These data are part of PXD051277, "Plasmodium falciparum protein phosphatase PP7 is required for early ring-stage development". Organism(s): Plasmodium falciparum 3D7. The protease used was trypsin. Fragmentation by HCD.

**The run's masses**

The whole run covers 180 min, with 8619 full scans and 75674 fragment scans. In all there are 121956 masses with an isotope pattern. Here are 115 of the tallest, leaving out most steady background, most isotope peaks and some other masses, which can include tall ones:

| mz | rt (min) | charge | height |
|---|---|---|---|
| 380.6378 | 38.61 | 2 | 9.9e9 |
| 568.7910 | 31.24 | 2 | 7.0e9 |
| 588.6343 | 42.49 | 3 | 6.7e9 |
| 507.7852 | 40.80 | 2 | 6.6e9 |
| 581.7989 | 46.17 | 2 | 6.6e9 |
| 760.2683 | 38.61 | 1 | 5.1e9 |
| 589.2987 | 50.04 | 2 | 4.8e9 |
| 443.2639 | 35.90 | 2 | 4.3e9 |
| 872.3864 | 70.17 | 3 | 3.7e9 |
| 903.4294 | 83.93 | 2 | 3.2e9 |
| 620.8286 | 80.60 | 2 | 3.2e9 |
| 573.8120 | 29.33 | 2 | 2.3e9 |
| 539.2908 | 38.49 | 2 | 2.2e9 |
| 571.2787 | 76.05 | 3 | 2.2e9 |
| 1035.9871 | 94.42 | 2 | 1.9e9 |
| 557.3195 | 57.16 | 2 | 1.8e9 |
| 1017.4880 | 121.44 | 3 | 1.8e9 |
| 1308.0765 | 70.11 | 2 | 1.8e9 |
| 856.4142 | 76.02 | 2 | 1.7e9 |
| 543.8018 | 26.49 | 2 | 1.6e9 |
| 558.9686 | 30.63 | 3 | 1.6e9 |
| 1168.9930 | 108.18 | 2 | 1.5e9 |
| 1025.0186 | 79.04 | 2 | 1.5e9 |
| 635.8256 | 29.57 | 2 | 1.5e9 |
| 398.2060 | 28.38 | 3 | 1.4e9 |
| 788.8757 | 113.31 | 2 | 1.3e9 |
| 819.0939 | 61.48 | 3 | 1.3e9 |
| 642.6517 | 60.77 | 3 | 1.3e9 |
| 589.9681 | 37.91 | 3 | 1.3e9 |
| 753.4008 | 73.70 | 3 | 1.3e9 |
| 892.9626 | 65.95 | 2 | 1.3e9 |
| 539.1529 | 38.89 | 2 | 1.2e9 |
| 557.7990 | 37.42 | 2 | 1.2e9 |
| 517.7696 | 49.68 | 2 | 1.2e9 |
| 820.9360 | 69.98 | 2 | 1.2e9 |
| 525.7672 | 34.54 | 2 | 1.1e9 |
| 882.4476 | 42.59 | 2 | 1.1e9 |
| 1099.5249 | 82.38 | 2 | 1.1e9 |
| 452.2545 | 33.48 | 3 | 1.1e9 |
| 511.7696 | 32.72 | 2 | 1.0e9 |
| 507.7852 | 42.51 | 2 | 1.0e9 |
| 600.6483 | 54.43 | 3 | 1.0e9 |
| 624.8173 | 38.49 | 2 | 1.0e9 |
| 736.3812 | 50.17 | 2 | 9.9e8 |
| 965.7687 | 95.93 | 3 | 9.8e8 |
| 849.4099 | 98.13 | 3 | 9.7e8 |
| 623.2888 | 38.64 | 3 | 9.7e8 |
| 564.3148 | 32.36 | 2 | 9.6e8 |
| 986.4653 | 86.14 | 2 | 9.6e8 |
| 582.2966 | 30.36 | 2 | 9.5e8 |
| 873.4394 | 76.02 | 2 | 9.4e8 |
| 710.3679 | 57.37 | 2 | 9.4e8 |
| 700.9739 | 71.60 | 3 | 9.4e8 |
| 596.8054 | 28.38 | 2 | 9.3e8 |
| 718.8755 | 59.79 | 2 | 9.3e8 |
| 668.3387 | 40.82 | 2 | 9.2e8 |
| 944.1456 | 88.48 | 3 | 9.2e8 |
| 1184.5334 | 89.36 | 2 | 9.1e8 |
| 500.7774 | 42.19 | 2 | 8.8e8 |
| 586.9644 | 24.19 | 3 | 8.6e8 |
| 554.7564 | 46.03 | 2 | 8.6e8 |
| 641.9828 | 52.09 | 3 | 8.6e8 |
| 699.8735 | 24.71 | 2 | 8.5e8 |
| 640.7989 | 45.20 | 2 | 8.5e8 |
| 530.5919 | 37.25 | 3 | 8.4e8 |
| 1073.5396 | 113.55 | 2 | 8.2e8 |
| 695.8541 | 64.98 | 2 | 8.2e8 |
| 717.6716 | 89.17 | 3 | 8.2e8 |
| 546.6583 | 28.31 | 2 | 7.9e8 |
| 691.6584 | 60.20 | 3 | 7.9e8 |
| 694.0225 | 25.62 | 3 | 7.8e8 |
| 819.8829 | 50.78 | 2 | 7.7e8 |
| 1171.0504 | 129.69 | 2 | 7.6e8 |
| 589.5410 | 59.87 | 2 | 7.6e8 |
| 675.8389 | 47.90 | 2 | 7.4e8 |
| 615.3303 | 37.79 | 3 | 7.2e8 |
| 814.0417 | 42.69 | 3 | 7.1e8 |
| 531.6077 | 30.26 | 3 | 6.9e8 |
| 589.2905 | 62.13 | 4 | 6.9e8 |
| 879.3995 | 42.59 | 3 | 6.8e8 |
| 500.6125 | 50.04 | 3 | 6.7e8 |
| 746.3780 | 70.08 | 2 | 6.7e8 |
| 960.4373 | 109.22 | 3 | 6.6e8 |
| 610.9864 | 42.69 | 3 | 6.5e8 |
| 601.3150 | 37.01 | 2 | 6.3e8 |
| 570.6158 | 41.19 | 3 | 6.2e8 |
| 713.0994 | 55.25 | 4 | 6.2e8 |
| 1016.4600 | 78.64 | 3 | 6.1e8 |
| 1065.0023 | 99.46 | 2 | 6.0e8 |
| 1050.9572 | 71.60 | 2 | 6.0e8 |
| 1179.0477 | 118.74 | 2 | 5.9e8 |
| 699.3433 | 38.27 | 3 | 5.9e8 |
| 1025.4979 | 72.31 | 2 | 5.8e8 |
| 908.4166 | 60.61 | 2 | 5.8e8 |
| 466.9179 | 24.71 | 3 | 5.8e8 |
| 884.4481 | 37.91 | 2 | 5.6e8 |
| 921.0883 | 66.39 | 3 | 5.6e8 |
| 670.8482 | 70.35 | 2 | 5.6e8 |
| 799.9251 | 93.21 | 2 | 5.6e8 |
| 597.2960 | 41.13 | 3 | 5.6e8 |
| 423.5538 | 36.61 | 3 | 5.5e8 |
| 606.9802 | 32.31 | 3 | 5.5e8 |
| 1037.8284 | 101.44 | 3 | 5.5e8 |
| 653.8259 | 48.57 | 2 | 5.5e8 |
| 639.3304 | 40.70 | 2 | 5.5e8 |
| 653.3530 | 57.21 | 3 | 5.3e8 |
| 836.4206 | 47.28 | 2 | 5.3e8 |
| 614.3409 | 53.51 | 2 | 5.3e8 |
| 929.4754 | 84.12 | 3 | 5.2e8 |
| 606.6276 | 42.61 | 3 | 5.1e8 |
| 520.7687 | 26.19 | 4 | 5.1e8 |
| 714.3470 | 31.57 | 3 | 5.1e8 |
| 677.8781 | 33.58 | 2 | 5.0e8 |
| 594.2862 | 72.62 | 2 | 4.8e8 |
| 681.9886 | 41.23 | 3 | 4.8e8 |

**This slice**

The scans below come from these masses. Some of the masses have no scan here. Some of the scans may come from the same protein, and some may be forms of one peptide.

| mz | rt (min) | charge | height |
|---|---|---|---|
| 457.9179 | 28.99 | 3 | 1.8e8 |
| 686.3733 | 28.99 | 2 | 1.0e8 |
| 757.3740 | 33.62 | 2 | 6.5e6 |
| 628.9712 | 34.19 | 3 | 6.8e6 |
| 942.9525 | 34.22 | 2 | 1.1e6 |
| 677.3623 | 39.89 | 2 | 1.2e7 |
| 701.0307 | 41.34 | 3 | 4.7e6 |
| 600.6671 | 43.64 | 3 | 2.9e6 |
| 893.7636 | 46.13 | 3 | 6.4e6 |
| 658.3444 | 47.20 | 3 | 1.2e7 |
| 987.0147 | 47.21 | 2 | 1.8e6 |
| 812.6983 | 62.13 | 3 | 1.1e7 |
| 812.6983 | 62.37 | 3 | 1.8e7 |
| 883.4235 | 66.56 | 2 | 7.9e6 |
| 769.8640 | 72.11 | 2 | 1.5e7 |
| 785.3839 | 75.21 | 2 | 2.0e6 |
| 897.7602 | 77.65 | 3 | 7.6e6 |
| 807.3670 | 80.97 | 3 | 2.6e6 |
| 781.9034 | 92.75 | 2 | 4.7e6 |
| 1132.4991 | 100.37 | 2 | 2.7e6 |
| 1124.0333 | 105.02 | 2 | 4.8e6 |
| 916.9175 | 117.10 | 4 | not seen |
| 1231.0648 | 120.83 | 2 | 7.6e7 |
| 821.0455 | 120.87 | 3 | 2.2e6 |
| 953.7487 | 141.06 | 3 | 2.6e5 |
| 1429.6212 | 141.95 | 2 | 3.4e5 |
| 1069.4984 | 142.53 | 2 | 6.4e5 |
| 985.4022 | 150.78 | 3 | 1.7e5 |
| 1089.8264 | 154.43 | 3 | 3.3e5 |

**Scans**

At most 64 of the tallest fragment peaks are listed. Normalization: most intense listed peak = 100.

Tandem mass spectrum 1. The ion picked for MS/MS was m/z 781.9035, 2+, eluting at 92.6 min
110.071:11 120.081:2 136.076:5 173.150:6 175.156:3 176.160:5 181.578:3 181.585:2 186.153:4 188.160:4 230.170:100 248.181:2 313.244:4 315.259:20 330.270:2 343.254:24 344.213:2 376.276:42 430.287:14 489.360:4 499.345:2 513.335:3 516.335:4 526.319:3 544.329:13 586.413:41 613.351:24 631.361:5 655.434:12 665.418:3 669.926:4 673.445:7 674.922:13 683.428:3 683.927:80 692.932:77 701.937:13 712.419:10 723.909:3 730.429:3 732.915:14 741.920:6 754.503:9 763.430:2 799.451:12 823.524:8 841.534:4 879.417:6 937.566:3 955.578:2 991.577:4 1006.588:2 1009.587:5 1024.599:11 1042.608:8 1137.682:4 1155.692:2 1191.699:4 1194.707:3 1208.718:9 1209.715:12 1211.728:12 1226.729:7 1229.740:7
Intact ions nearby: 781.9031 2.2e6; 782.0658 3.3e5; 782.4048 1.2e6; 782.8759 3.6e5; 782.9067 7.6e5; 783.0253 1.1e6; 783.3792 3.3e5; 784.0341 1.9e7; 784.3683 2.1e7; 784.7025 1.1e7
Proposed peptide: [TMT6plex]-ISNS[Phospho]VS[Phospho]PLK[TMT6plex] [95%]
From: NE-rich protein (PF3D7_0723800, Q8IBL5)
Fragment matches: 376.276 y1+ | 489.360 y2+ | 586.413 y3+ | 343.254 b1+ | 430.287 b2+ | 544.329 b3+ | 655.434 y4-H3PO4+ | 754.503 y5-H3PO4+ | 526.319 b3-H2O+ | 613.351 b4-H3PO4+ | 712.419 b5-H3PO4+ | 879.417 b6-H3PO4+ | 315.259 a1+ | 516.335 a3+ | 732.915 parent-H3PO4++ | 230.170 tag ion

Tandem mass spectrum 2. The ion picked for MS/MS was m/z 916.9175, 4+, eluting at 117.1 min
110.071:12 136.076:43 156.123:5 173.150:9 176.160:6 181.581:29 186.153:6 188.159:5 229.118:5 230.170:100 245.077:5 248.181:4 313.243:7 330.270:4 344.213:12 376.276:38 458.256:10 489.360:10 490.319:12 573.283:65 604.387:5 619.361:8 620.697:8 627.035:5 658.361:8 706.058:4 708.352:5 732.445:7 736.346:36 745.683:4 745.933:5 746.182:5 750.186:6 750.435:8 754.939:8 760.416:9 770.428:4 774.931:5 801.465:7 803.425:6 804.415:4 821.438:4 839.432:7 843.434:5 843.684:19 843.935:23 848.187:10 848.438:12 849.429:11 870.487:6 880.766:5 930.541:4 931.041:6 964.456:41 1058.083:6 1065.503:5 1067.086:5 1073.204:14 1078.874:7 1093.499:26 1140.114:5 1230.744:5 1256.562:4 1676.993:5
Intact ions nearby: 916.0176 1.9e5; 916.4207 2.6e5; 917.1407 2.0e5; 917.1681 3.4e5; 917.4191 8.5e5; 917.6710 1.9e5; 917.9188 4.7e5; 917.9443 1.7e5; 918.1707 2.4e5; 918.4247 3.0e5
Proposed peptide: [TMT6plex]-NNDYLDEYASDS[Phospho]EFLK[TMT6plex]RS[Phospho]S[Phospho]LENK[TMT6plex] [35%]; alternatively [TMT6plex]-NNDYLDEYAS[Phospho]DSEFLK[TMT6plex]RS[Phospho]S[Phospho]LENK[TMT6plex] [25%]; alternatively [TMT6plex]-NNDYLDEYAS[Phospho]DS[Phospho]EFLK[TMT6plex]RSS[Phospho]LENK[TMT6plex] [20%]; alternatively [TMT6plex]-NNDYLDEYAS[Phospho]DS[Phospho]EFLK[TMT6plex]RS[Phospho]SLENK[TMT6plex] [10%]
From: NE-rich protein (PF3D7_0723800, Q8IBL5)
Fragment matches, assuming the first: 376.276 y1+ | 490.319 y2+ | 619.361 y3+ | 732.445 y4+ | 344.213 b1+ | 458.256 b2+ | 573.283 b3+ | 736.346 b4+ | 849.429 b5+ | 964.456 b6+ | 1093.499 b7+ | 1256.562 b8+ | 801.465 y5-H3PO4+ | 708.352 a4+ | 821.438 a5+ | 1065.503 a7+ | 229.118 internal LD | 245.077 internal DE | 136.076 Imm-Y | 230.170 tag ion

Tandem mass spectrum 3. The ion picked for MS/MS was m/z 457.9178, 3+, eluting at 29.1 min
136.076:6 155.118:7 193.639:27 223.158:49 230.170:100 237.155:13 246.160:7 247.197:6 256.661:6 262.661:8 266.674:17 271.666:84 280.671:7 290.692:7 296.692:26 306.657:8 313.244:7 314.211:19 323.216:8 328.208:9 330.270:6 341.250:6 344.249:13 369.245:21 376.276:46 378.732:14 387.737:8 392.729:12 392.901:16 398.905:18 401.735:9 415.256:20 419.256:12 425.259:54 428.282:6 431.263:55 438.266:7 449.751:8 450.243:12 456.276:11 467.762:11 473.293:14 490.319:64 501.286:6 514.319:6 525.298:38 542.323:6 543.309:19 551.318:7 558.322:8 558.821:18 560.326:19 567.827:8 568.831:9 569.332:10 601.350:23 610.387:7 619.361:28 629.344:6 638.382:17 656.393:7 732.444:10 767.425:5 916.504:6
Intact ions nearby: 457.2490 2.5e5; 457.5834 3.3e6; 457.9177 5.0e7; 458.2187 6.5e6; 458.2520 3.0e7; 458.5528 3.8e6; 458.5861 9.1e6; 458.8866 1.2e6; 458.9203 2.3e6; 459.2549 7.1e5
Proposed peptide: [TMT6plex]-RSS[Phospho]LENK[TMT6plex] [98%]
From: NE-rich protein (PF3D7_0723800, Q8IBL5)
Fragment matches: 376.276 y1+ | 490.319 y2+ | 619.361 y3+ | 732.444 y4+ | 193.639 b1++ | 237.155 b2++ | 473.293 y2-NH3+ | 601.350 y3-H2O+ | 456.276 b2-NH3+ | 542.323 b3-H3PO4+ | 271.666 b3-H3PO4++ | 328.208 b4-H3PO4++ | 392.729 b5-H3PO4++ | 449.751 b6-H3PO4++ | 425.259 parent-H3PO4+++ | 230.170 tag ion

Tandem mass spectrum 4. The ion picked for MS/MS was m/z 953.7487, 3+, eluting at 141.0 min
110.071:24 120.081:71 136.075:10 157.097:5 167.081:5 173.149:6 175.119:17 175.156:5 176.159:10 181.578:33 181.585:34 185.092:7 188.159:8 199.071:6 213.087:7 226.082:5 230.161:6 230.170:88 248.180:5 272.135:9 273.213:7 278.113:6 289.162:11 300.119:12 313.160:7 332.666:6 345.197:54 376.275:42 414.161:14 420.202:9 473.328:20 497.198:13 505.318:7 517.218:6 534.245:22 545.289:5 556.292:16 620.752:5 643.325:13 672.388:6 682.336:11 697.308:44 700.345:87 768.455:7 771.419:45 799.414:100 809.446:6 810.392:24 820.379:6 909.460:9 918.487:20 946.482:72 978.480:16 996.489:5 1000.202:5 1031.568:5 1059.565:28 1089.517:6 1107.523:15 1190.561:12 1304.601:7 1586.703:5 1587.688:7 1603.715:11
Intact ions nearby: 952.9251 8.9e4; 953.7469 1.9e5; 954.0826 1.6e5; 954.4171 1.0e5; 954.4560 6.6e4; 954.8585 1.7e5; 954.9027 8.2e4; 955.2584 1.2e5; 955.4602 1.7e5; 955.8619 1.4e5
Proposed peptide: [TMT6plex]-DPNSGVFLPS[Phospho]DNTES[Phospho]VIYNMNR with an M+1 precursor [50%]; alternatively [TMT6plex]-DPNSGVFLPSDNT[Phospho]ES[Phospho]VIYNMNR with an M+1 precursor [35%]; alternatively [TMT6plex]-DPNSGVFLPS[Phospho]DNT[Phospho]ESVIYNMNR with an M+1 precursor [10%]
From: Metacaspase-2 (MCA2, Q8IL84)
Fragment matches, assuming the first: 175.119 y1+ | 289.162 y2+ | 420.202 y3+ | 534.245 y4+ | 697.308 y5+ | 810.392 y6+ | 909.460 y7+ | 345.197 b1+ | 556.292 b3+ | 643.325 b4+ | 700.345 b5+ | 799.414 b6+ | 946.482 b7+ | 1059.565 b8+ | 272.135 y2-NH3+ | 517.218 y4-NH3+ | 978.480 y8-H3PO4+ | 1107.523 y9-H3PO4+ | 682.336 b5-H2O+ | 771.419 a6+ | 918.487 a7+ | 1031.568 a8+ | 157.097 internal GV | 278.113 internal YN | 120.081 Imm-F | 136.075 Imm-Y | 230.170 tag ion

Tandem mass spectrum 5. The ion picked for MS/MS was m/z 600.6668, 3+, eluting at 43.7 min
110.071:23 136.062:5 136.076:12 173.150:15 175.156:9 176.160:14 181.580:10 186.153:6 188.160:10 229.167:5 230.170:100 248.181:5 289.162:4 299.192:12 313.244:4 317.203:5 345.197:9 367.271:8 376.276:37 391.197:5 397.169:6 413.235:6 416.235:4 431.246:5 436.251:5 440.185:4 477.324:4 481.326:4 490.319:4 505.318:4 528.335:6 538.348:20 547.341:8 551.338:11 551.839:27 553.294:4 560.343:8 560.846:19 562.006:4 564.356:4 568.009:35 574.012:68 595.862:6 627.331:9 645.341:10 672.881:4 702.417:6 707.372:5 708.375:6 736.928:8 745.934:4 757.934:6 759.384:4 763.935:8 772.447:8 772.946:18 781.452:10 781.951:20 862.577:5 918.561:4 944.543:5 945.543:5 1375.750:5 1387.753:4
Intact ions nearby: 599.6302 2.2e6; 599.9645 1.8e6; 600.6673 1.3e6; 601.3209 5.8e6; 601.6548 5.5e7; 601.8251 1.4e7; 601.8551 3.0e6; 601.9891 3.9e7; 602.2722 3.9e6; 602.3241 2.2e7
Proposed peptide: [TMT6plex]-S[Phospho]NVDNVEK[TMT6plex]K[TMT6plex] [99%]
From: Metacaspase-2 (MCA2, Q8IL84)
Fragment matches: 376.276 y1+ | 367.271 y2++ | 862.577 y3+ | 481.326 y4++ | 538.348 y5++ | 595.862 y6++ | 702.417 y8++ | 397.169 b1+ | 413.235 b2-H3PO4+ | 627.331 b4-H3PO4+ | 568.009 parent-H3PO4+++ | 230.170 tag ion

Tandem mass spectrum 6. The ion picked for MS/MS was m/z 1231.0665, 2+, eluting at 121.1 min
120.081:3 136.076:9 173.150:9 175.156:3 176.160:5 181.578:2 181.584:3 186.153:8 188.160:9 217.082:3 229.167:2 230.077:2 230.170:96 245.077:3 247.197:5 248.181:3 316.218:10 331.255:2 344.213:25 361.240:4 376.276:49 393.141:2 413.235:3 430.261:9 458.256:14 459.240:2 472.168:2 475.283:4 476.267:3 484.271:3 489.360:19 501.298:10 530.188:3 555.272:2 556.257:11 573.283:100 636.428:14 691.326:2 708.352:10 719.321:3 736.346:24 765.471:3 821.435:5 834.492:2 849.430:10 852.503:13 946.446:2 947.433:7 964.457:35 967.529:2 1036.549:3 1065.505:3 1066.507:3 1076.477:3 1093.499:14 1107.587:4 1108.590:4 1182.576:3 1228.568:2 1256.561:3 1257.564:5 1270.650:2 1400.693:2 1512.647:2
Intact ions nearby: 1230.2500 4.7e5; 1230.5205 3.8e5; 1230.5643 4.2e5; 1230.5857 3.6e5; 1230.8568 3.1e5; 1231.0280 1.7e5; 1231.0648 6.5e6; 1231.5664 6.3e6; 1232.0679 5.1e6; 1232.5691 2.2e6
Proposed peptide: [TMT6plex]-NNDYLDEYAS[Phospho]DSEFLK[TMT6plex] [99%]
From: NE-rich protein (PF3D7_0723800, Q8IBL5)
Fragment matches: 376.276 y1+ | 489.360 y2+ | 636.428 y3+ | 765.471 y4+ | 852.503 y5+ | 967.529 y6+ | 344.213 b1+ | 458.256 b2+ | 573.283 b3+ | 736.346 b4+ | 849.430 b5+ | 964.457 b6+ | 1093.499 b7+ | 1256.561 b8+ | 834.492 y5-H2O+ | 1036.549 y7-H3PO4+ | 1107.587 y8-H3PO4+ | 1270.650 y9-H3PO4+ | 555.272 b3-H2O+ | 556.257 b3-NH3+ | 719.321 b4-NH3+ | 946.446 b6-H2O+ | 947.433 b6-NH3+ | 1076.477 b7-NH3+ | 316.218 a1+ | 430.261 a2+ | 708.352 a4+ | 821.435 a5+ | 1065.505 a7+ | 1228.568 a8+ | 217.082 internal SE | 230.077 internal ND | 245.077 internal DE | 393.141 internal NDY | 120.081 Imm-F | 136.076 Imm-Y | 230.170 tag ion | 1066.507 a7+ M+1 | 1108.590 y8-H3PO4+ M+1 | 1257.564 b8+ M+1

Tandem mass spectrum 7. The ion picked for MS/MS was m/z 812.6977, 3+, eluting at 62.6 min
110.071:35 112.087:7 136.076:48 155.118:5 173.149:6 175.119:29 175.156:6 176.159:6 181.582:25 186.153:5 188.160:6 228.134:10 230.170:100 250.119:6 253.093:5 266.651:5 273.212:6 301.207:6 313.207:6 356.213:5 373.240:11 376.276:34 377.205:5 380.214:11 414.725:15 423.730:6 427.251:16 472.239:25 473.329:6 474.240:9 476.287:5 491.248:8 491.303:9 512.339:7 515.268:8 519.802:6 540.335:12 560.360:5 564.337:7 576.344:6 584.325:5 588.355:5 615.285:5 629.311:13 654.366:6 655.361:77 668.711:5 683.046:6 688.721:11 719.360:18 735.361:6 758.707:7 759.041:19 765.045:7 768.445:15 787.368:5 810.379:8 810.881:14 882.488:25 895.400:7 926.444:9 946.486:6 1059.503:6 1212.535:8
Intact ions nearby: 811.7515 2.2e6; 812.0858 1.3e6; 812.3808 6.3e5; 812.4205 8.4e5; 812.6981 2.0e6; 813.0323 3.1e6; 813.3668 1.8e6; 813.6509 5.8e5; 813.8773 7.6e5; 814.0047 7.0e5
Proposed peptide: [TMT6plex]-M[Oxidation]NLDLNYGNDDS[Phospho]LNNSRR [99%]
From: NE-rich protein (PF3D7_0723800, Q8IBL5)
Fragment matches: 175.119 y1+ | 266.651 y4++ | 380.214 y6++ | 377.205 b1+ | 491.248 b2+ | 719.360 b4+ | 946.486 b6+ | 313.207 y2-H2O+ | 515.268 y4-NH3+ | 629.311 y5-NH3+ | 414.725 y7-H3PO4++ | 472.239 y8-H3PO4++ | 615.285 y11-H3PO4++ | 810.379 y14-H3PO4++ | 427.251 b2-CH4SO+ | 540.335 b3-CH4SO+ | 655.361 b4-CH4SO+ | 768.445 b5-CH4SO+ | 882.488 b6-CH4SO+ | 112.087 Imm-R-NH3 | 136.076 Imm-Y | 230.170 tag ion | 810.881 y14-H3PO4++ M+1

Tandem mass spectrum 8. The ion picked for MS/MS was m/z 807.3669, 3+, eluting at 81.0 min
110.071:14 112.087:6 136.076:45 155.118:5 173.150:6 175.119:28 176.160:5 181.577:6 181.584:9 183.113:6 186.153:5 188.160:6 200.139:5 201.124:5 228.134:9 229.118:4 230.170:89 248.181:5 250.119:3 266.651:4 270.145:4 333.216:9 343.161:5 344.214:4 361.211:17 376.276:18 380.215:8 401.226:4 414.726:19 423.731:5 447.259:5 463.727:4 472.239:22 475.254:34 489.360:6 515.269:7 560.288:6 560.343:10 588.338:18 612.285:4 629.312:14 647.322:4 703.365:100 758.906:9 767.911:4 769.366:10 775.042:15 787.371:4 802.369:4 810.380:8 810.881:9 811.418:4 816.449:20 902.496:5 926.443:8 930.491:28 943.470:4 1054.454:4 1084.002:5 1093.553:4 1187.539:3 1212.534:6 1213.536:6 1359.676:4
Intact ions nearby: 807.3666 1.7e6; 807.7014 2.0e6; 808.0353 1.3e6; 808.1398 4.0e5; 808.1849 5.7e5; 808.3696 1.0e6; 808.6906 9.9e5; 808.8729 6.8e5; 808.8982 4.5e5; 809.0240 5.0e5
Compared with scan 7, this peptide measures about 15.99 Da lighter. The peaks in common include that scan's y1+, y4++ and y6++. Moved by the same mass: that scan's b1+ to 361.211, b2+ to 475.254, b4+ to 703.365, b6+ to 930.491.
Proposed peptide: [TMT6plex]-MNLDLNYGNDDS[Phospho]LNNSRR [99%]
From: NE-rich protein (PF3D7_0723800, Q8IBL5)
Fragment matches: 175.119 y1+ | 266.651 y4++ | 380.215 y6++ | 361.211 b1+ | 475.254 b2+ | 588.338 b3+ | 703.365 b4+ | 816.449 b5+ | 930.491 b6+ | 1093.553 b7+ | 401.226 y3-NH3+ | 515.269 y4-NH3+ | 629.312 y5-NH3+ | 414.726 y7-H3PO4++ | 943.470 y8-H3PO4+ | 472.239 y8-H3PO4++ | 810.380 y14-H3PO4++ | 333.216 a1+ | 447.259 a2+ | 560.343 a3+ | 902.496 a6+ | 200.139 internal NL-CO | 201.124 internal LD-CO | 228.134 internal NL | 229.118 internal LD | 343.161 internal NLD | 112.087 Imm-R-NH3 | 136.076 Imm-Y | 230.170 tag ion | 810.881 y14-H3PO4++ M+1

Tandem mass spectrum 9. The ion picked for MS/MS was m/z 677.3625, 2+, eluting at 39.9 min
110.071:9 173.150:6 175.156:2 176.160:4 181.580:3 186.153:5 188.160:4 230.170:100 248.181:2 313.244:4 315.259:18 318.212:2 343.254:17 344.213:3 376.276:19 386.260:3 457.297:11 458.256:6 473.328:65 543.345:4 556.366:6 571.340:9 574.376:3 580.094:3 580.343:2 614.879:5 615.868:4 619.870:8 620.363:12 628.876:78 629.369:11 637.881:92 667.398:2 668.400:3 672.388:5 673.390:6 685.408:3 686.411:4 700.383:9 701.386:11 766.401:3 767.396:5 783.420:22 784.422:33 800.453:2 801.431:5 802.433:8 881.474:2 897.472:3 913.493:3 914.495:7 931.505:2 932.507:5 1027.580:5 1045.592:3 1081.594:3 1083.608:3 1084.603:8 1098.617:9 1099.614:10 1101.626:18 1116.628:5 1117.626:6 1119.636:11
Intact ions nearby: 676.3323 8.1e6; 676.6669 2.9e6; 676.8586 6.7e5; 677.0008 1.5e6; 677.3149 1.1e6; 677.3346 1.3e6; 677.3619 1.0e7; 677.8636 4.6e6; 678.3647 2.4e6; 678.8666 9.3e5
Proposed peptide: [TMT6plex]-INNET[Phospho]PK[TMT6plex] [99%]
From: NE-rich protein (PF3D7_0723800, Q8IBL5)
Fragment matches: 376.276 y1+ | 473.328 y2+ | 343.254 b1+ | 457.297 b2+ | 571.340 b3+ | 700.383 b4+ | 556.366 y3-H3PO4+ | 685.408 y4-H3PO4+ | 913.493 y6-H3PO4+ | 783.420 b5-H3PO4+ | 315.259 a1+ | 543.345 a3+ | 672.388 a4+ | 230.170 tag ion

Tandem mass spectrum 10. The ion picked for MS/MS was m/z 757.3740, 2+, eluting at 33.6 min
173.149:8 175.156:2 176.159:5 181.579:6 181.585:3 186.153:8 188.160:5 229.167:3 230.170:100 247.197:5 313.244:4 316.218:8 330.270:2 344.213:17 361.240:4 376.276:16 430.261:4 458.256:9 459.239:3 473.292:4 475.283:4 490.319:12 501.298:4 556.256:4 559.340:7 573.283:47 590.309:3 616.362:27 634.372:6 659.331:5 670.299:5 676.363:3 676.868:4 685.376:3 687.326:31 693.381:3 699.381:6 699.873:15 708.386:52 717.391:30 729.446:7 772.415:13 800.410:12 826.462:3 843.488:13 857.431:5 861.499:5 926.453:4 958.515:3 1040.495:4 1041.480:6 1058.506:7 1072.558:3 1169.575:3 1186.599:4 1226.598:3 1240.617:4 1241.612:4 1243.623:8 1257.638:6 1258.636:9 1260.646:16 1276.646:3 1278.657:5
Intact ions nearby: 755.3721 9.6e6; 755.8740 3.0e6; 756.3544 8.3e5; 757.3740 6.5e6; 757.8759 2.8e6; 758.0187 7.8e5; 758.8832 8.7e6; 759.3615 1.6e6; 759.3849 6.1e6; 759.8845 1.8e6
Proposed peptide: [TMT6plex]-NNDNIGS[Phospho]NK[TMT6plex] [99%]
From: NE-rich protein (PF3D7_0723800, Q8IBL5)
Fragment matches: 376.276 y1+ | 490.319 y2+ | 344.213 b1+ | 458.256 b2+ | 573.283 b3+ | 687.326 b4+ | 800.410 b5+ | 857.431 b6+ | 473.292 y2-NH3+ | 559.340 y3-H3PO4+ | 616.362 y4-H3PO4+ | 729.446 y5-H3PO4+ | 843.488 y6-H3PO4+ | 958.515 y7-H3PO4+ | 1072.558 y8-H3PO4+ | 556.256 b3-NH3+ | 670.299 b4-NH3+ | 926.453 b7-H3PO4+ | 1040.495 b8-H3PO4+ | 316.218 a1+ | 430.261 a2+ | 659.331 a4+ | 772.415 a5+ | 708.386 parent-H3PO4++ | 230.170 tag ion

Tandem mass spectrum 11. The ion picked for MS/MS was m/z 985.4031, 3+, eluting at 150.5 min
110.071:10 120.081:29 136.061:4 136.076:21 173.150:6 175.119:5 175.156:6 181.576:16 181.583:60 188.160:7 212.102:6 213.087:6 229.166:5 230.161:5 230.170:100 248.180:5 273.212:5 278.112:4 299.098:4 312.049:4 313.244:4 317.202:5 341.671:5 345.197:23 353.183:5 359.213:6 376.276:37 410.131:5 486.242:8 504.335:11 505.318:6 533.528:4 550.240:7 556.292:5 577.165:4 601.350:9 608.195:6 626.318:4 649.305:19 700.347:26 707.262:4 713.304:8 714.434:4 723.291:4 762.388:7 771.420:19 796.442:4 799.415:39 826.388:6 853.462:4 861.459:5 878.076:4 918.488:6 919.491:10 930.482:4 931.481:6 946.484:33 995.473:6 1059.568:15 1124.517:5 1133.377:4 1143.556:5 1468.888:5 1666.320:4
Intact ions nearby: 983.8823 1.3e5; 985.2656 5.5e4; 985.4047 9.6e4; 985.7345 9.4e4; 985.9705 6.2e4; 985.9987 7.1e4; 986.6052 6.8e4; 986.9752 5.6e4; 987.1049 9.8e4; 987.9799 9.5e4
Proposed peptide: [TMT6plex]-DPNSGVFLPS[Phospho]DNT[Phospho]ES[Phospho]VIYNM[Oxidation]NR [80%]; alternatively other [20%]
From: Metacaspase-2 (MCA2, Q8IL84), if the peptide is right
Fragment matches: 175.119 y1+ | 550.240 y4+ | 713.304 y5+ | 826.388 y6+ | 345.197 b1+ | 556.292 b3+ | 700.347 b5+ | 799.415 b6+ | 946.484 b7+ | 1059.568 b8+ | 486.242 y4-CH4SO+ | 649.305 y5-CH4SO+ | 762.388 y6-CH4SO+ | 861.459 y7-CH4SO+ | 317.202 a1+ | 771.420 a6+ | 918.488 a7+ | 120.081 Imm-F | 136.076 Imm-Y | 230.170 tag ion

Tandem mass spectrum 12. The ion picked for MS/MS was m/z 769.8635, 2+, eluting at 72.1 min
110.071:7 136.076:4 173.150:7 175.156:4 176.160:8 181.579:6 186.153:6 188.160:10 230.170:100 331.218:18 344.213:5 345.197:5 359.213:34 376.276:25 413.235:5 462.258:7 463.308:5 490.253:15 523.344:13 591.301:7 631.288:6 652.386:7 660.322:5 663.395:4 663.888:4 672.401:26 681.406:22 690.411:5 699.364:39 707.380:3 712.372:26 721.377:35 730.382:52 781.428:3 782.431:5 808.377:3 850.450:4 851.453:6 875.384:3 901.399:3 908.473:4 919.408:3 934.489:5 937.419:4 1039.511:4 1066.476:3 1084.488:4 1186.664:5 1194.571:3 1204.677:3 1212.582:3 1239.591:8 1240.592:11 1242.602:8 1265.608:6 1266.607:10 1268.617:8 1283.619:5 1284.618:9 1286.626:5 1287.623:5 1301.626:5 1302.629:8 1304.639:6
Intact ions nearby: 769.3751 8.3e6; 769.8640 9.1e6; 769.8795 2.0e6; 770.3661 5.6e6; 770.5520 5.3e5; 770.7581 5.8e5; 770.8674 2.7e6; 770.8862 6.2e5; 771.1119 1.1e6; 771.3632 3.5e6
Proposed peptide: [TMT6plex]-EMTS[Phospho]EEFK[TMT6plex] [98%]
From: NE-rich protein (PF3D7_0723800, Q8IBL5)
Fragment matches: 376.276 y1+ | 523.344 y2+ | 652.386 y3+ | 781.428 y4+ | 359.213 b1+ | 490.253 b2+ | 591.301 b3+ | 850.450 y5-H3PO4+ | 660.322 b4-H3PO4+ | 331.218 a1+ | 462.258 a2+ | 230.170 tag ion

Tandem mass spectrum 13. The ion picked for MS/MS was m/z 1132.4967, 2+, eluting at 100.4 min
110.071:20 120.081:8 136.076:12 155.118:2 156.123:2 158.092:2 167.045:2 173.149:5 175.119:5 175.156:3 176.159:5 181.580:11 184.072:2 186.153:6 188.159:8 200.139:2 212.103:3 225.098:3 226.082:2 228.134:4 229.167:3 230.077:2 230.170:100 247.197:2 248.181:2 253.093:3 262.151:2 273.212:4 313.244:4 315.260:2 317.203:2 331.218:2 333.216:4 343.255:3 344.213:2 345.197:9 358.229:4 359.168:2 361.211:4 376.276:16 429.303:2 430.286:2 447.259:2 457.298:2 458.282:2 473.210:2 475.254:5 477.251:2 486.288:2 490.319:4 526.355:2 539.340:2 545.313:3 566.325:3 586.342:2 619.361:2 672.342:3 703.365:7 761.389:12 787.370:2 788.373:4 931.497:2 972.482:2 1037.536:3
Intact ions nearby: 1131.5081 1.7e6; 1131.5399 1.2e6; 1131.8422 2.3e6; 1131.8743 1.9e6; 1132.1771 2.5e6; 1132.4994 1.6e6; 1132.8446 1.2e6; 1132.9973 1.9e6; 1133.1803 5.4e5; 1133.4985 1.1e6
Compared with scan 8, the neutral mass is about 156.10 Da lighter. The peaks in common include that scan's b1+, b2+, b4+ and y1+.
Proposed peptide: [TMT6plex]-MNLDLNYGNDDS[Phospho]LNNSR [80%]; alternatively [TMT6plex]-MNLDLNY[Phospho]GNDDSLNNSR [5%]
From: NE-rich protein (PF3D7_0723800, Q8IBL5)
Fragment matches, assuming the first: 175.119 y1+ | 262.151 y2+ | 361.211 b1+ | 475.254 b2+ | 703.365 b4+ | 158.092 y1-NH3+ | 359.168 y3-NH3+ | 473.210 y4-NH3+ | 672.342 y6-H3PO4+ | 787.370 y7-H3PO4+ | 333.216 a1+ | 447.259 a2+ | 136.076 Imm-Y | 230.170 tag ion

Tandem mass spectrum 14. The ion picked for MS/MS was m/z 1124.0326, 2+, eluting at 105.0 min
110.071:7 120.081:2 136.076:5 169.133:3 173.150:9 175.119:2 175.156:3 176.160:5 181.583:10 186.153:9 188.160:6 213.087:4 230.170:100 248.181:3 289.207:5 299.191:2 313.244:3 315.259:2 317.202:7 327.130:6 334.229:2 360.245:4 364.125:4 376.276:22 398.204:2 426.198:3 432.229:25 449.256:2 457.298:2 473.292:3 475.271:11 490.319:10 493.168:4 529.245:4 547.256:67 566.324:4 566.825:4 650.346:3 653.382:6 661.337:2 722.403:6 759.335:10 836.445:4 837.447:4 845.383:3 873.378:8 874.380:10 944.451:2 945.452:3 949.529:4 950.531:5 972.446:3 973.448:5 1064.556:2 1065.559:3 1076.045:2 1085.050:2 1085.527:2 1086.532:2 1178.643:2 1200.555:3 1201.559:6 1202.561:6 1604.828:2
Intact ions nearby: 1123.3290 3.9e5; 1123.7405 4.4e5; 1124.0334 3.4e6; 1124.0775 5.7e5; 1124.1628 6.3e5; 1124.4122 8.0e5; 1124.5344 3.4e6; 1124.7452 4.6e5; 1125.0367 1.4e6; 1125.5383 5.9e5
Proposed peptide: [TMT6plex]-SDDPDNVLDLNS[Phospho]YNK[TMT6plex] [99%]
From: NE-rich protein (PF3D7_0723800, Q8IBL5)
Fragment matches: 376.276 y1+ | 490.319 y2+ | 653.382 y3+ | 317.202 b1+ | 432.229 b2+ | 547.256 b3+ | 759.335 b5+ | 873.378 b6+ | 972.446 b7+ | 1085.527 b8+ | 1200.555 b9+ | 473.292 y2-NH3+ | 722.403 y4-H3PO4+ | 836.445 y5-H3PO4+ | 949.529 y6-H3PO4+ | 1064.556 y7-H3PO4+ | 529.245 b3-H2O+ | 289.207 a1+ | 845.383 a6+ | 944.451 a7+ | 213.087 internal DP | 327.130 internal PDN | 426.198 internal PDNV | 136.076 Imm-Y | 230.170 tag ion | 945.452 a7+ M+1 | 1086.532 b8+ M+1

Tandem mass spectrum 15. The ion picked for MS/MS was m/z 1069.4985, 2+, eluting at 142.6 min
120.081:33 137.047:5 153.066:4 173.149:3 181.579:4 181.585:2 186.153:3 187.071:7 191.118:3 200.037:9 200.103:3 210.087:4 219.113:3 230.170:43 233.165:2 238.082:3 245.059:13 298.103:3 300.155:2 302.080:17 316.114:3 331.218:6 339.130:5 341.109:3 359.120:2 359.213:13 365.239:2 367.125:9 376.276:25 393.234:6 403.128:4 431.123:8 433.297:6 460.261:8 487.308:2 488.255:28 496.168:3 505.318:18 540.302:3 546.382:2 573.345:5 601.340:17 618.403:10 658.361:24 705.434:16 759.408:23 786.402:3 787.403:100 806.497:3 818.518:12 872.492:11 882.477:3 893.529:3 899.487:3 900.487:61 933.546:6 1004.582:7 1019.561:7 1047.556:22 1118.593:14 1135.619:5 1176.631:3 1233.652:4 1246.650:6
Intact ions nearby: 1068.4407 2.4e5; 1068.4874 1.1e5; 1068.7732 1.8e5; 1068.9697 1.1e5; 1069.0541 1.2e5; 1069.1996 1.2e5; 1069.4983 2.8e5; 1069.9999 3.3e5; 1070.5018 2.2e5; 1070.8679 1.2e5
Proposed peptide: [TMT6plex]-YFLS[Phospho]ET[Phospho]DSPYIGK[TMT6plex] [60%]; alternatively [TMT6plex]-YFLS[Phospho]ETDS[Phospho]PYIGK[TMT6plex] [20%]; alternatively [TMT6plex]-YFLSET[Phospho]DS[Phospho]PYIGK[TMT6plex] [10%]
From: Metacaspase-2 (MCA2, Q8IL84)
Fragment matches, assuming the first: 376.276 y1+ | 433.297 y2+ | 546.382 y3+ | 806.497 y5+ | 893.529 y6+ | 393.234 b1+ | 540.302 b2+ | 365.239 a1+ | 120.081 Imm-F | 230.170 tag ion

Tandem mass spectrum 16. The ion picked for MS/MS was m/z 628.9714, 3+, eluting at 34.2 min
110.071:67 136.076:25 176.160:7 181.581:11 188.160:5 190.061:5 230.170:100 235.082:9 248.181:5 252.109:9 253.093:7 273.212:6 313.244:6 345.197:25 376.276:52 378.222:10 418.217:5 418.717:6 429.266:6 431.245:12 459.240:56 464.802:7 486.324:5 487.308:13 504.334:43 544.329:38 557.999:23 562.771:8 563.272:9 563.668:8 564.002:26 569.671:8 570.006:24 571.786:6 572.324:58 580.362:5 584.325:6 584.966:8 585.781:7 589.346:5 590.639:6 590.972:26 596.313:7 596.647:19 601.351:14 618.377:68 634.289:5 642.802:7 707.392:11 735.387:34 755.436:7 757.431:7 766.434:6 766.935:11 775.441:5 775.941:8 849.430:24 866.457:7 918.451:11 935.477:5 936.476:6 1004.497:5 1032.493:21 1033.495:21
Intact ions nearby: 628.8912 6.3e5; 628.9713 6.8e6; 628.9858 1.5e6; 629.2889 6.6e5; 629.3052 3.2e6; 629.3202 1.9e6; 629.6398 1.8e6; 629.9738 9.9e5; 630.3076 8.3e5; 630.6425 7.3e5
Proposed peptide: [TMT6plex]-DNIYNS[Phospho]NHNQK[TMT6plex] [99%]
From: NE-rich protein (PF3D7_0723800, Q8IBL5)
Fragment matches: 376.276 y1+ | 504.334 y2+ | 618.377 y3+ | 755.436 y4+ | 378.222 y4++ | 345.197 b1+ | 459.240 b2+ | 572.324 b3+ | 735.387 b4+ | 849.430 b5+ | 486.324 y2-H2O+ | 487.308 y2-NH3+ | 601.351 y3-NH3+ | 918.451 b6-H3PO4+ | 1032.493 b7-H3PO4+ | 431.245 a2+ | 544.329 a3+ | 707.392 a4+ | 596.313 parent-H3PO4+++ | 252.109 internal NH | 110.071 Imm-H | 136.076 Imm-Y | 230.170 tag ion | 1033.495 b7-H3PO4+ M+1

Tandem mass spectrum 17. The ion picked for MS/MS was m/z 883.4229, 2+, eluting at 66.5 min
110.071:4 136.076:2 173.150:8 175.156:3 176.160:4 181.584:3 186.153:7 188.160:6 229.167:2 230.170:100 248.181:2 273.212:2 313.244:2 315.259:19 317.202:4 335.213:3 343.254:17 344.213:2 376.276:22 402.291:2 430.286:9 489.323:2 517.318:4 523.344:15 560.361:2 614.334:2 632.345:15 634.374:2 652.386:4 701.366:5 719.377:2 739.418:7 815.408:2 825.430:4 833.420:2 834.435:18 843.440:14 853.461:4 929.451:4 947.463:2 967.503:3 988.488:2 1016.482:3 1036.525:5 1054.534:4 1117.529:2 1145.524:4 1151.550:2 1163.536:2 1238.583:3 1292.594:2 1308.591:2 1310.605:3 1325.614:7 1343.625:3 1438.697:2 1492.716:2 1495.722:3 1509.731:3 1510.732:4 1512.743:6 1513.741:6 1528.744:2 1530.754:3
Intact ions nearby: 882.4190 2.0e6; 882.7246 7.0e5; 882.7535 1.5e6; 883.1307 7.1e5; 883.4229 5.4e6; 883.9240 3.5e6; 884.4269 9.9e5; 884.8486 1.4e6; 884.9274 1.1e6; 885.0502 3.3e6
Proposed peptide: [TMT6plex]-ISSDS[Phospho]NNSEFK[TMT6plex] [95%]
From: NE-rich protein (PF3D7_0723800, Q8IBL5)
Fragment matches: 376.276 y1+ | 523.344 y2+ | 652.386 y3+ | 739.418 y4+ | 853.461 y5+ | 967.503 y6+ | 343.254 b1+ | 430.286 b2+ | 517.318 b3+ | 632.345 b4+ | 634.374 y3-H2O+ | 1036.525 y7-H3PO4+ | 1151.550 y8-H3PO4+ | 1238.583 y9-H3PO4+ | 1325.614 y10-H3PO4+ | 614.334 b4-H2O+ | 701.366 b5-H3PO4+ | 815.408 b6-H3PO4+ | 929.451 b7-H3PO4+ | 1016.482 b8-H3PO4+ | 1145.524 b9-H3PO4+ | 1292.594 b10-H3PO4+ | 315.259 a1+ | 402.291 a2+ | 489.323 a3+ | 834.435 parent-H3PO4++ | 230.170 tag ion

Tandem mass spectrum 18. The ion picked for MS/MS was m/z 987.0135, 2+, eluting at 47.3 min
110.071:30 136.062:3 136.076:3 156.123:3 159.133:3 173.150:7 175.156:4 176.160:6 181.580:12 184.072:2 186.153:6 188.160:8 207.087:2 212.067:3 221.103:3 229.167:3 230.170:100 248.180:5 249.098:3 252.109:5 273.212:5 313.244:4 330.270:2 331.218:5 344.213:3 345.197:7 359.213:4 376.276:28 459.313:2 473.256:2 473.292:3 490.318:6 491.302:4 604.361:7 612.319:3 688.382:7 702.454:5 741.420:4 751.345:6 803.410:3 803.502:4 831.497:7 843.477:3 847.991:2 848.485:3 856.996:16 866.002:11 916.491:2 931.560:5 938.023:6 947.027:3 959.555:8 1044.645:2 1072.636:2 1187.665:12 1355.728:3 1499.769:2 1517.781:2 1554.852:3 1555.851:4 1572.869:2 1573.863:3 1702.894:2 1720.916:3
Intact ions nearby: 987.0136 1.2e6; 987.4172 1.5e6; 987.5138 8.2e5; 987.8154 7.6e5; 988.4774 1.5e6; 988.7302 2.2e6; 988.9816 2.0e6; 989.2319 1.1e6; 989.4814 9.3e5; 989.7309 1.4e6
Proposed peptide: [TMT6plex]-DK[TMT6plex]EQIDQS[Phospho]DK[TMT6plex] [99%]
From: Uncharacterized protein (PF3D7_1231200, Q8I5A8)
Fragment matches: 376.276 y1+ | 491.302 y2+ | 345.197 b1+ | 702.454 b2+ | 831.497 b3+ | 959.555 b4+ | 1072.636 b5+ | 1187.665 b6+ | 473.292 y2-H2O+ | 688.382 y4-H3PO4+ | 803.410 y5-H3PO4+ | 916.491 y6-H3PO4+ | 1499.769 b9-H3PO4+ | 803.502 a3+ | 931.560 a4+ | 1044.645 a5+ | 938.023 parent-H3PO4++ | 230.170 tag ion

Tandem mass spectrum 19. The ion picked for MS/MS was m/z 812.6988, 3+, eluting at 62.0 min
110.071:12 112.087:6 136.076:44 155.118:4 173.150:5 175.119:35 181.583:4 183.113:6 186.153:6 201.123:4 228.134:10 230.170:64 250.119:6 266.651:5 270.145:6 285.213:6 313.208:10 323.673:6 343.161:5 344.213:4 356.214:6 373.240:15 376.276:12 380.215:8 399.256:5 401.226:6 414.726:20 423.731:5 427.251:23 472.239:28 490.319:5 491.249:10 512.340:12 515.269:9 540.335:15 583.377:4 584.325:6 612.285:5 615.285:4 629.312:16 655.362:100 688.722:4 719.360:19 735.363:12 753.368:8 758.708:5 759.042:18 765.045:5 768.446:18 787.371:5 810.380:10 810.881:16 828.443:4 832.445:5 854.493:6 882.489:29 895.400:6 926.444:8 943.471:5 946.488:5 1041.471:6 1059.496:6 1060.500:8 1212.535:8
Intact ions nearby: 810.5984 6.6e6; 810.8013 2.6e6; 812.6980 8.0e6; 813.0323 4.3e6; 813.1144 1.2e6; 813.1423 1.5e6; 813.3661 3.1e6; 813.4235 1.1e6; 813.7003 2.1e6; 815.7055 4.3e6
Same precursor as scan 7. Shared peaks include scan 7's b2+, b4+, b6+, y1+, y4++ and y6++.
Proposed peptide: [TMT6plex]-M[Oxidation]NLDLNYGNDDS[Phospho]LNNSRR [99%]
From: NE-rich protein (PF3D7_0723800, Q8IBL5)
Fragment matches: 175.119 y1+ | 266.651 y4++ | 323.673 y5++ | 380.215 y6++ | 491.249 b2+ | 719.360 b4+ | 832.445 b5+ | 946.488 b6+ | 313.208 y2-H2O+ | 401.226 y3-NH3+ | 515.269 y4-NH3+ | 629.312 y5-NH3+ | 828.443 y7-H3PO4+ | 414.726 y7-H3PO4++ | 943.471 y8-H3PO4+ | 472.239 y8-H3PO4++ | 615.285 y11-H3PO4++ | 810.380 y14-H3PO4++ | 427.251 b2-CH4SO+ | 540.335 b3-CH4SO+ | 655.362 b4-CH4SO+ | 768.446 b5-CH4SO+ | 882.489 b6-CH4SO+ | 343.161 internal NLD | 112.087 Imm-R-NH3 | 136.076 Imm-Y | 230.170 tag ion | 810.881 y14-H3PO4++ M+1

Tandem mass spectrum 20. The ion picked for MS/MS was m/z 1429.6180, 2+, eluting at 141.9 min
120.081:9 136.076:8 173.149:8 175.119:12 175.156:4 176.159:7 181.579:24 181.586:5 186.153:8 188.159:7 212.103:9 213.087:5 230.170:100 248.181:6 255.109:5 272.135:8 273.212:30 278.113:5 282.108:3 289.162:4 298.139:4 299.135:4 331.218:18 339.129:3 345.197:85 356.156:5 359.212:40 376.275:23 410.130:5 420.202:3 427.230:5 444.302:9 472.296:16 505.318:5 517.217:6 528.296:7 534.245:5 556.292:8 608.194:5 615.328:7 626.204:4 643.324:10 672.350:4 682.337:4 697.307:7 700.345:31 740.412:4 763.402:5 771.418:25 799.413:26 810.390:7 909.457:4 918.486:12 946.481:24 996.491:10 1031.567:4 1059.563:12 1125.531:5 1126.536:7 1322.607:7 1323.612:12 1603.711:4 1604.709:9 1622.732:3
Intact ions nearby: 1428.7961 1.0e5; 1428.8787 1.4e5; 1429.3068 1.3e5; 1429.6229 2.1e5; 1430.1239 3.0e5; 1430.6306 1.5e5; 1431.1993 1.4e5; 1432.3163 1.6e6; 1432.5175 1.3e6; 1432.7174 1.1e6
Proposed peptide: [TMT6plex]-DPNSGVFLPS[Phospho]DNT[Phospho]ESVIYNMNR [98%]
From: Metacaspase-2 (MCA2, Q8IL84)
Fragment matches: 175.119 y1+ | 289.162 y2+ | 420.202 y3+ | 534.245 y4+ | 697.307 y5+ | 810.390 y6+ | 909.457 y7+ | 996.491 y8+ | 1125.531 y9+ | 345.197 b1+ | 556.292 b3+ | 643.324 b4+ | 700.345 b5+ | 799.413 b6+ | 946.481 b7+ | 1059.563 b8+ | 1323.612 b10+ | 272.135 y2-NH3+ | 517.217 y4-NH3+ | 1322.607 y11-H3PO4+ | 682.337 b5-H2O+ | 528.296 a3+ | 615.328 a4+ | 672.350 a5+ | 771.418 a6+ | 918.486 a7+ | 1031.567 a8+ | 212.103 internal PN | 278.113 internal YN | 299.135 internal PNS | 356.156 internal PNSG | 120.081 Imm-F | 136.076 Imm-Y | 230.170 tag ion

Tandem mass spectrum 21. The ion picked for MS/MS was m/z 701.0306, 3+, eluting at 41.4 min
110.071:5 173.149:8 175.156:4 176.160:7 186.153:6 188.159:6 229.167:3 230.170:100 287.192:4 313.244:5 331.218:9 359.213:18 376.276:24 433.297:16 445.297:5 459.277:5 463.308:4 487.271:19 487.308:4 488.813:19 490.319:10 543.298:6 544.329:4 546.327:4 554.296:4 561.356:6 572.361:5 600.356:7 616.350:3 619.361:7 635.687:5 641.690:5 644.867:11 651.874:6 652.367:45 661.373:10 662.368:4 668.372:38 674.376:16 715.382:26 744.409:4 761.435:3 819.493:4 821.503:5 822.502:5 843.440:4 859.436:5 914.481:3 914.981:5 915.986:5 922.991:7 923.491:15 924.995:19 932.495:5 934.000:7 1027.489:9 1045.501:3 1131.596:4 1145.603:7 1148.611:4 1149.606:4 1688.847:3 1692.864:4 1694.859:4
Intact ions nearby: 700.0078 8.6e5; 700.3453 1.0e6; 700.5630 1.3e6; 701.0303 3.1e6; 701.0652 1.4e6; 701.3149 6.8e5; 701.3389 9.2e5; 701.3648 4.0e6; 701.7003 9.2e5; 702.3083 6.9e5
Proposed peptide: [TMT6plex]-EQIDQS[Phospho]DK[TMT6plex]ENK[TMT6plex] [99%]
From: Uncharacterized protein (PF3D7_1231200, Q8I5A8)
Fragment matches: 376.276 y1+ | 490.319 y2+ | 619.361 y3+ | 488.813 y4++ | 546.327 y5++ | 359.213 b1+ | 487.271 b2+ | 600.356 b3+ | 715.382 b4+ | 843.440 b5+ | 644.867 y7-H3PO4++ | 1027.489 b7-H3PO4+ | 331.218 a1+ | 459.277 a2+ | 572.361 a3+ | 668.372 parent-H3PO4+++ | 230.170 tag ion

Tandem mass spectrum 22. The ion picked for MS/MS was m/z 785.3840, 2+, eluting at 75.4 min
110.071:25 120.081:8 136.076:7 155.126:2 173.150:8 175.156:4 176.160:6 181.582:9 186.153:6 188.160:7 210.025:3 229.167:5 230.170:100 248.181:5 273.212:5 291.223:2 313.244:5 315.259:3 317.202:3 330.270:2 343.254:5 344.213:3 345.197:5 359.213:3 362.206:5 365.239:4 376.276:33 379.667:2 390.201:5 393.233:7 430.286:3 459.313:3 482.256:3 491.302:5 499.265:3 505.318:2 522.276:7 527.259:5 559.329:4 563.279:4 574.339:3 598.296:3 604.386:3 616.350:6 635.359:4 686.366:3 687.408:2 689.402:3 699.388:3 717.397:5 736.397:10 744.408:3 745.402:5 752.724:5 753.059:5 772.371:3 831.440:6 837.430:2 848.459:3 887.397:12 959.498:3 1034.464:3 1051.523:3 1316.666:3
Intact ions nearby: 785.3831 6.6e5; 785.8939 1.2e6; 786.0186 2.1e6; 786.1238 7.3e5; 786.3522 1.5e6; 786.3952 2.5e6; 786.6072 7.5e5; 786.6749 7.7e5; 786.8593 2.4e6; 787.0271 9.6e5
Proposed peptide: [TMT6plex]-YELYS[Phospho]NDK[TMT6plex] [90%]; alternatively [TMT6plex]-YELY[Phospho]SNDK[TMT6plex] [5%]
From: NE-rich protein (PF3D7_0723800, Q8IBL5)
Fragment matches, assuming the first: 376.276 y1+ | 491.302 y2+ | 393.233 b1+ | 522.276 b2+ | 635.359 b3+ | 837.430 y5-H3PO4+ | 365.239 a1+ | 736.397 parent-H3PO4++ | 136.076 Imm-Y | 230.170 tag ion

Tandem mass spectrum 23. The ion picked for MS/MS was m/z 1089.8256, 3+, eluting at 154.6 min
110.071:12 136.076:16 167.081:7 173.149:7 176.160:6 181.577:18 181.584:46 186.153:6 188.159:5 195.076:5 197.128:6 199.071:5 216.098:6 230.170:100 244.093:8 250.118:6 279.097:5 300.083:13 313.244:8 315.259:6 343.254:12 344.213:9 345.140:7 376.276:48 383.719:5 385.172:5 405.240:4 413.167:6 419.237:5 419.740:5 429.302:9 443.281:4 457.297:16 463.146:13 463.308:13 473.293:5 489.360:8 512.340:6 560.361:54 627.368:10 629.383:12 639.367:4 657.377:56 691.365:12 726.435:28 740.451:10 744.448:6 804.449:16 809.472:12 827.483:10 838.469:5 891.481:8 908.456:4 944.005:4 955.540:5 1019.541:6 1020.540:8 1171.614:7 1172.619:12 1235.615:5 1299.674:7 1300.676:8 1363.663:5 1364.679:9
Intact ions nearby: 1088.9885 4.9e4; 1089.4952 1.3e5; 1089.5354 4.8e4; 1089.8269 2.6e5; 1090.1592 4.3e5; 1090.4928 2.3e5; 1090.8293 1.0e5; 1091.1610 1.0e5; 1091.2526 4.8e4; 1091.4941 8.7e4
Proposed peptide: [TMT6plex]-LNM[Oxidation]SLSQTDQIYDS[Phospho]DLLT[Phospho]PS[Phospho]PSK[TMT6plex] [45%]; alternatively [TMT6plex]-LNM[Oxidation]SLSQTDQIY[Phospho]DSDLLT[Phospho]PS[Phospho]PSK[TMT6plex] [30%]; alternatively [TMT6plex]-LNM[Oxidation]SLSQTDQIY[Phospho]DS[Phospho]DLLTPS[Phospho]PSK[TMT6plex] [15%]; alternatively [TMT6plex]-LNM[Oxidation]SLSQTDQIY[Phospho]DS[Phospho]DLLT[Phospho]PSPSK[TMT6plex] [5%]
From: NE-rich protein (PF3D7_0723800, Q8IBL5)
Fragment matches, assuming the first: 376.276 y1+ | 463.308 y2+ | 560.361 y3+ | 343.254 b1+ | 457.297 b2+ | 691.365 b4+ | 804.449 b5+ | 891.481 b6+ | 1019.541 b7+ | 1235.615 b9+ | 1363.663 b10+ | 629.383 y4-H3PO4+ | 726.435 y5-H3PO4+ | 1020.540 y7-H3PO4+ | 627.368 b4-CH4SO+ | 740.451 b5-CH4SO+ | 827.483 b6-CH4SO+ | 955.540 b7-CH4SO+ | 1171.614 b9-CH4SO+ | 1299.674 b10-CH4SO+ | 315.259 a1+ | 429.302 a2+ | 345.140 internal QTD | 136.076 Imm-Y | 230.170 tag ion | 1300.676 b10-CH4SO+ M+1

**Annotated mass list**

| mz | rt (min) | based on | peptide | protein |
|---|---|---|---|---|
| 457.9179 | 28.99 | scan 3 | [TMT6plex]-RSS[Phospho]LENK[TMT6plex] | NE-rich protein (Q8IBL5) |
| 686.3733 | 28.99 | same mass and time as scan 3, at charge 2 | [TMT6plex]-RSS[Phospho]LENK[TMT6plex] | NE-rich protein (Q8IBL5) |
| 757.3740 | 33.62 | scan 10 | [TMT6plex]-NNDNIGS[Phospho]NK[TMT6plex] | NE-rich protein (Q8IBL5) |
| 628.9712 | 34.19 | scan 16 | [TMT6plex]-DNIYNS[Phospho]NHNQK[TMT6plex] | NE-rich protein (Q8IBL5) |
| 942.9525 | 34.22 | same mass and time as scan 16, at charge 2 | [TMT6plex]-DNIYNS[Phospho]NHNQK[TMT6plex] | NE-rich protein (Q8IBL5) |
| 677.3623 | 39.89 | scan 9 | [TMT6plex]-INNET[Phospho]PK[TMT6plex] | NE-rich protein (Q8IBL5) |
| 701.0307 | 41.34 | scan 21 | [TMT6plex]-EQIDQS[Phospho]DK[TMT6plex]ENK[TMT6plex] | Uncharacterized protein (Q8I5A8) |
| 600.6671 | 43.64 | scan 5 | [TMT6plex]-S[Phospho]NVDNVEK[TMT6plex]K[TMT6plex] | MCA2 |
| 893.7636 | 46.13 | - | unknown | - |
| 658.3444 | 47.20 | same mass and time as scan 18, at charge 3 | [TMT6plex]-DK[TMT6plex]EQIDQS[Phospho]DK[TMT6plex] | Uncharacterized protein (Q8I5A8) |
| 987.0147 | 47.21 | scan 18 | [TMT6plex]-DK[TMT6plex]EQIDQS[Phospho]DK[TMT6plex] | Uncharacterized protein (Q8I5A8) |
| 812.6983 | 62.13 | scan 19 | [TMT6plex]-M[Oxidation]NLDLNYGNDDS[Phospho]LNNSRR | NE-rich protein (Q8IBL5) |
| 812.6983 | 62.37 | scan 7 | [TMT6plex]-M[Oxidation]NLDLNYGNDDS[Phospho]LNNSRR | NE-rich protein (Q8IBL5) |
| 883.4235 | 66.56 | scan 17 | [TMT6plex]-ISSDS[Phospho]NNSEFK[TMT6plex] | NE-rich protein (Q8IBL5) |
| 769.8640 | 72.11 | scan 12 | [TMT6plex]-EMTS[Phospho]EEFK[TMT6plex] | NE-rich protein (Q8IBL5) |
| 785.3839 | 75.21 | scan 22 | [TMT6plex]-YELYS[Phospho]NDK[TMT6plex] (site uncertain) | NE-rich protein (Q8IBL5) |
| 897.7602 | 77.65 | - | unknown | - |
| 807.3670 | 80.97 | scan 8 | [TMT6plex]-MNLDLNYGNDDS[Phospho]LNNSRR | NE-rich protein (Q8IBL5) |
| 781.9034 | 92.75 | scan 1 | [TMT6plex]-ISNS[Phospho]VS[Phospho]PLK[TMT6plex] | NE-rich protein (Q8IBL5) |
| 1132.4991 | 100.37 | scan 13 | [TMT6plex]-MNLDLNYGNDDS[Phospho]LNNSR (site uncertain) | NE-rich protein (Q8IBL5) |
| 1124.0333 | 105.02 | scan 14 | [TMT6plex]-SDDPDNVLDLNS[Phospho]YNK[TMT6plex] | NE-rich protein (Q8IBL5) |
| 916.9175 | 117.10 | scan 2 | [TMT6plex]-NNDYLDEYASDS[Phospho]EFLK[TMT6plex]RS[Phospho]S[Phospho]LENK[TMT6plex] (site uncertain) | NE-rich protein (Q8IBL5) |
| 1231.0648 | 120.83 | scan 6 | [TMT6plex]-NNDYLDEYAS[Phospho]DSEFLK[TMT6plex] | NE-rich protein (Q8IBL5) |
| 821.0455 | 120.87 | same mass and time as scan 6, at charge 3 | [TMT6plex]-NNDYLDEYAS[Phospho]DSEFLK[TMT6plex] | NE-rich protein (Q8IBL5) |
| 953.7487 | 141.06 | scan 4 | [TMT6plex]-DPNSGVFLPS[Phospho]DNTES[Phospho]VIYNMNR with an M+1 precursor (site uncertain) | MCA2 |
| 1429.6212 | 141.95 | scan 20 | [TMT6plex]-DPNSGVFLPS[Phospho]DNT[Phospho]ESVIYNMNR | MCA2 |
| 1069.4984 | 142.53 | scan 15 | [TMT6plex]-YFLS[Phospho]ET[Phospho]DSPYIGK[TMT6plex] (site uncertain) | MCA2 |
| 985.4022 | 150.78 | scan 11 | [TMT6plex]-DPNSGVFLPS[Phospho]DNT[Phospho]ES[Phospho]VIYNM[Oxidation]NR (uncertain) | MCA2, if the peptide is right |
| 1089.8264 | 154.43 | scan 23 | [TMT6plex]-LNM[Oxidation]SLSQTDQIYDS[Phospho]DLLT[Phospho]PS[Phospho]PSK[TMT6plex] (site uncertain) | NE-rich protein (Q8IBL5) |

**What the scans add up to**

- Scans 1, 2, 3, 6, 7, 8, 9, 10, 12, 13, 14, 16, 17, 19, 22 and 23: 14 peptides of NE-rich protein (PF3D7_0723800, Q8IBL5). These scans cover residues 50-57, 99-107, 224-254, 283-293, 304-318, 370-410, 431-437, 443-451 and 491-501 of its 2190 residues.
- Scans 4, 5, 15 and 20: 3 peptides of Metacaspase-2 (MCA2, Q8IL84). These scans cover residues 1450-1471, 1512-1520 and 1533-1545 of its 2020 residues. Scan 11 may belong here too.
- Scans 18 and 21: 2 peptides of Uncharacterized protein (PF3D7_1231200, Q8I5A8). These scans cover residues 281-293 of its 383 residues.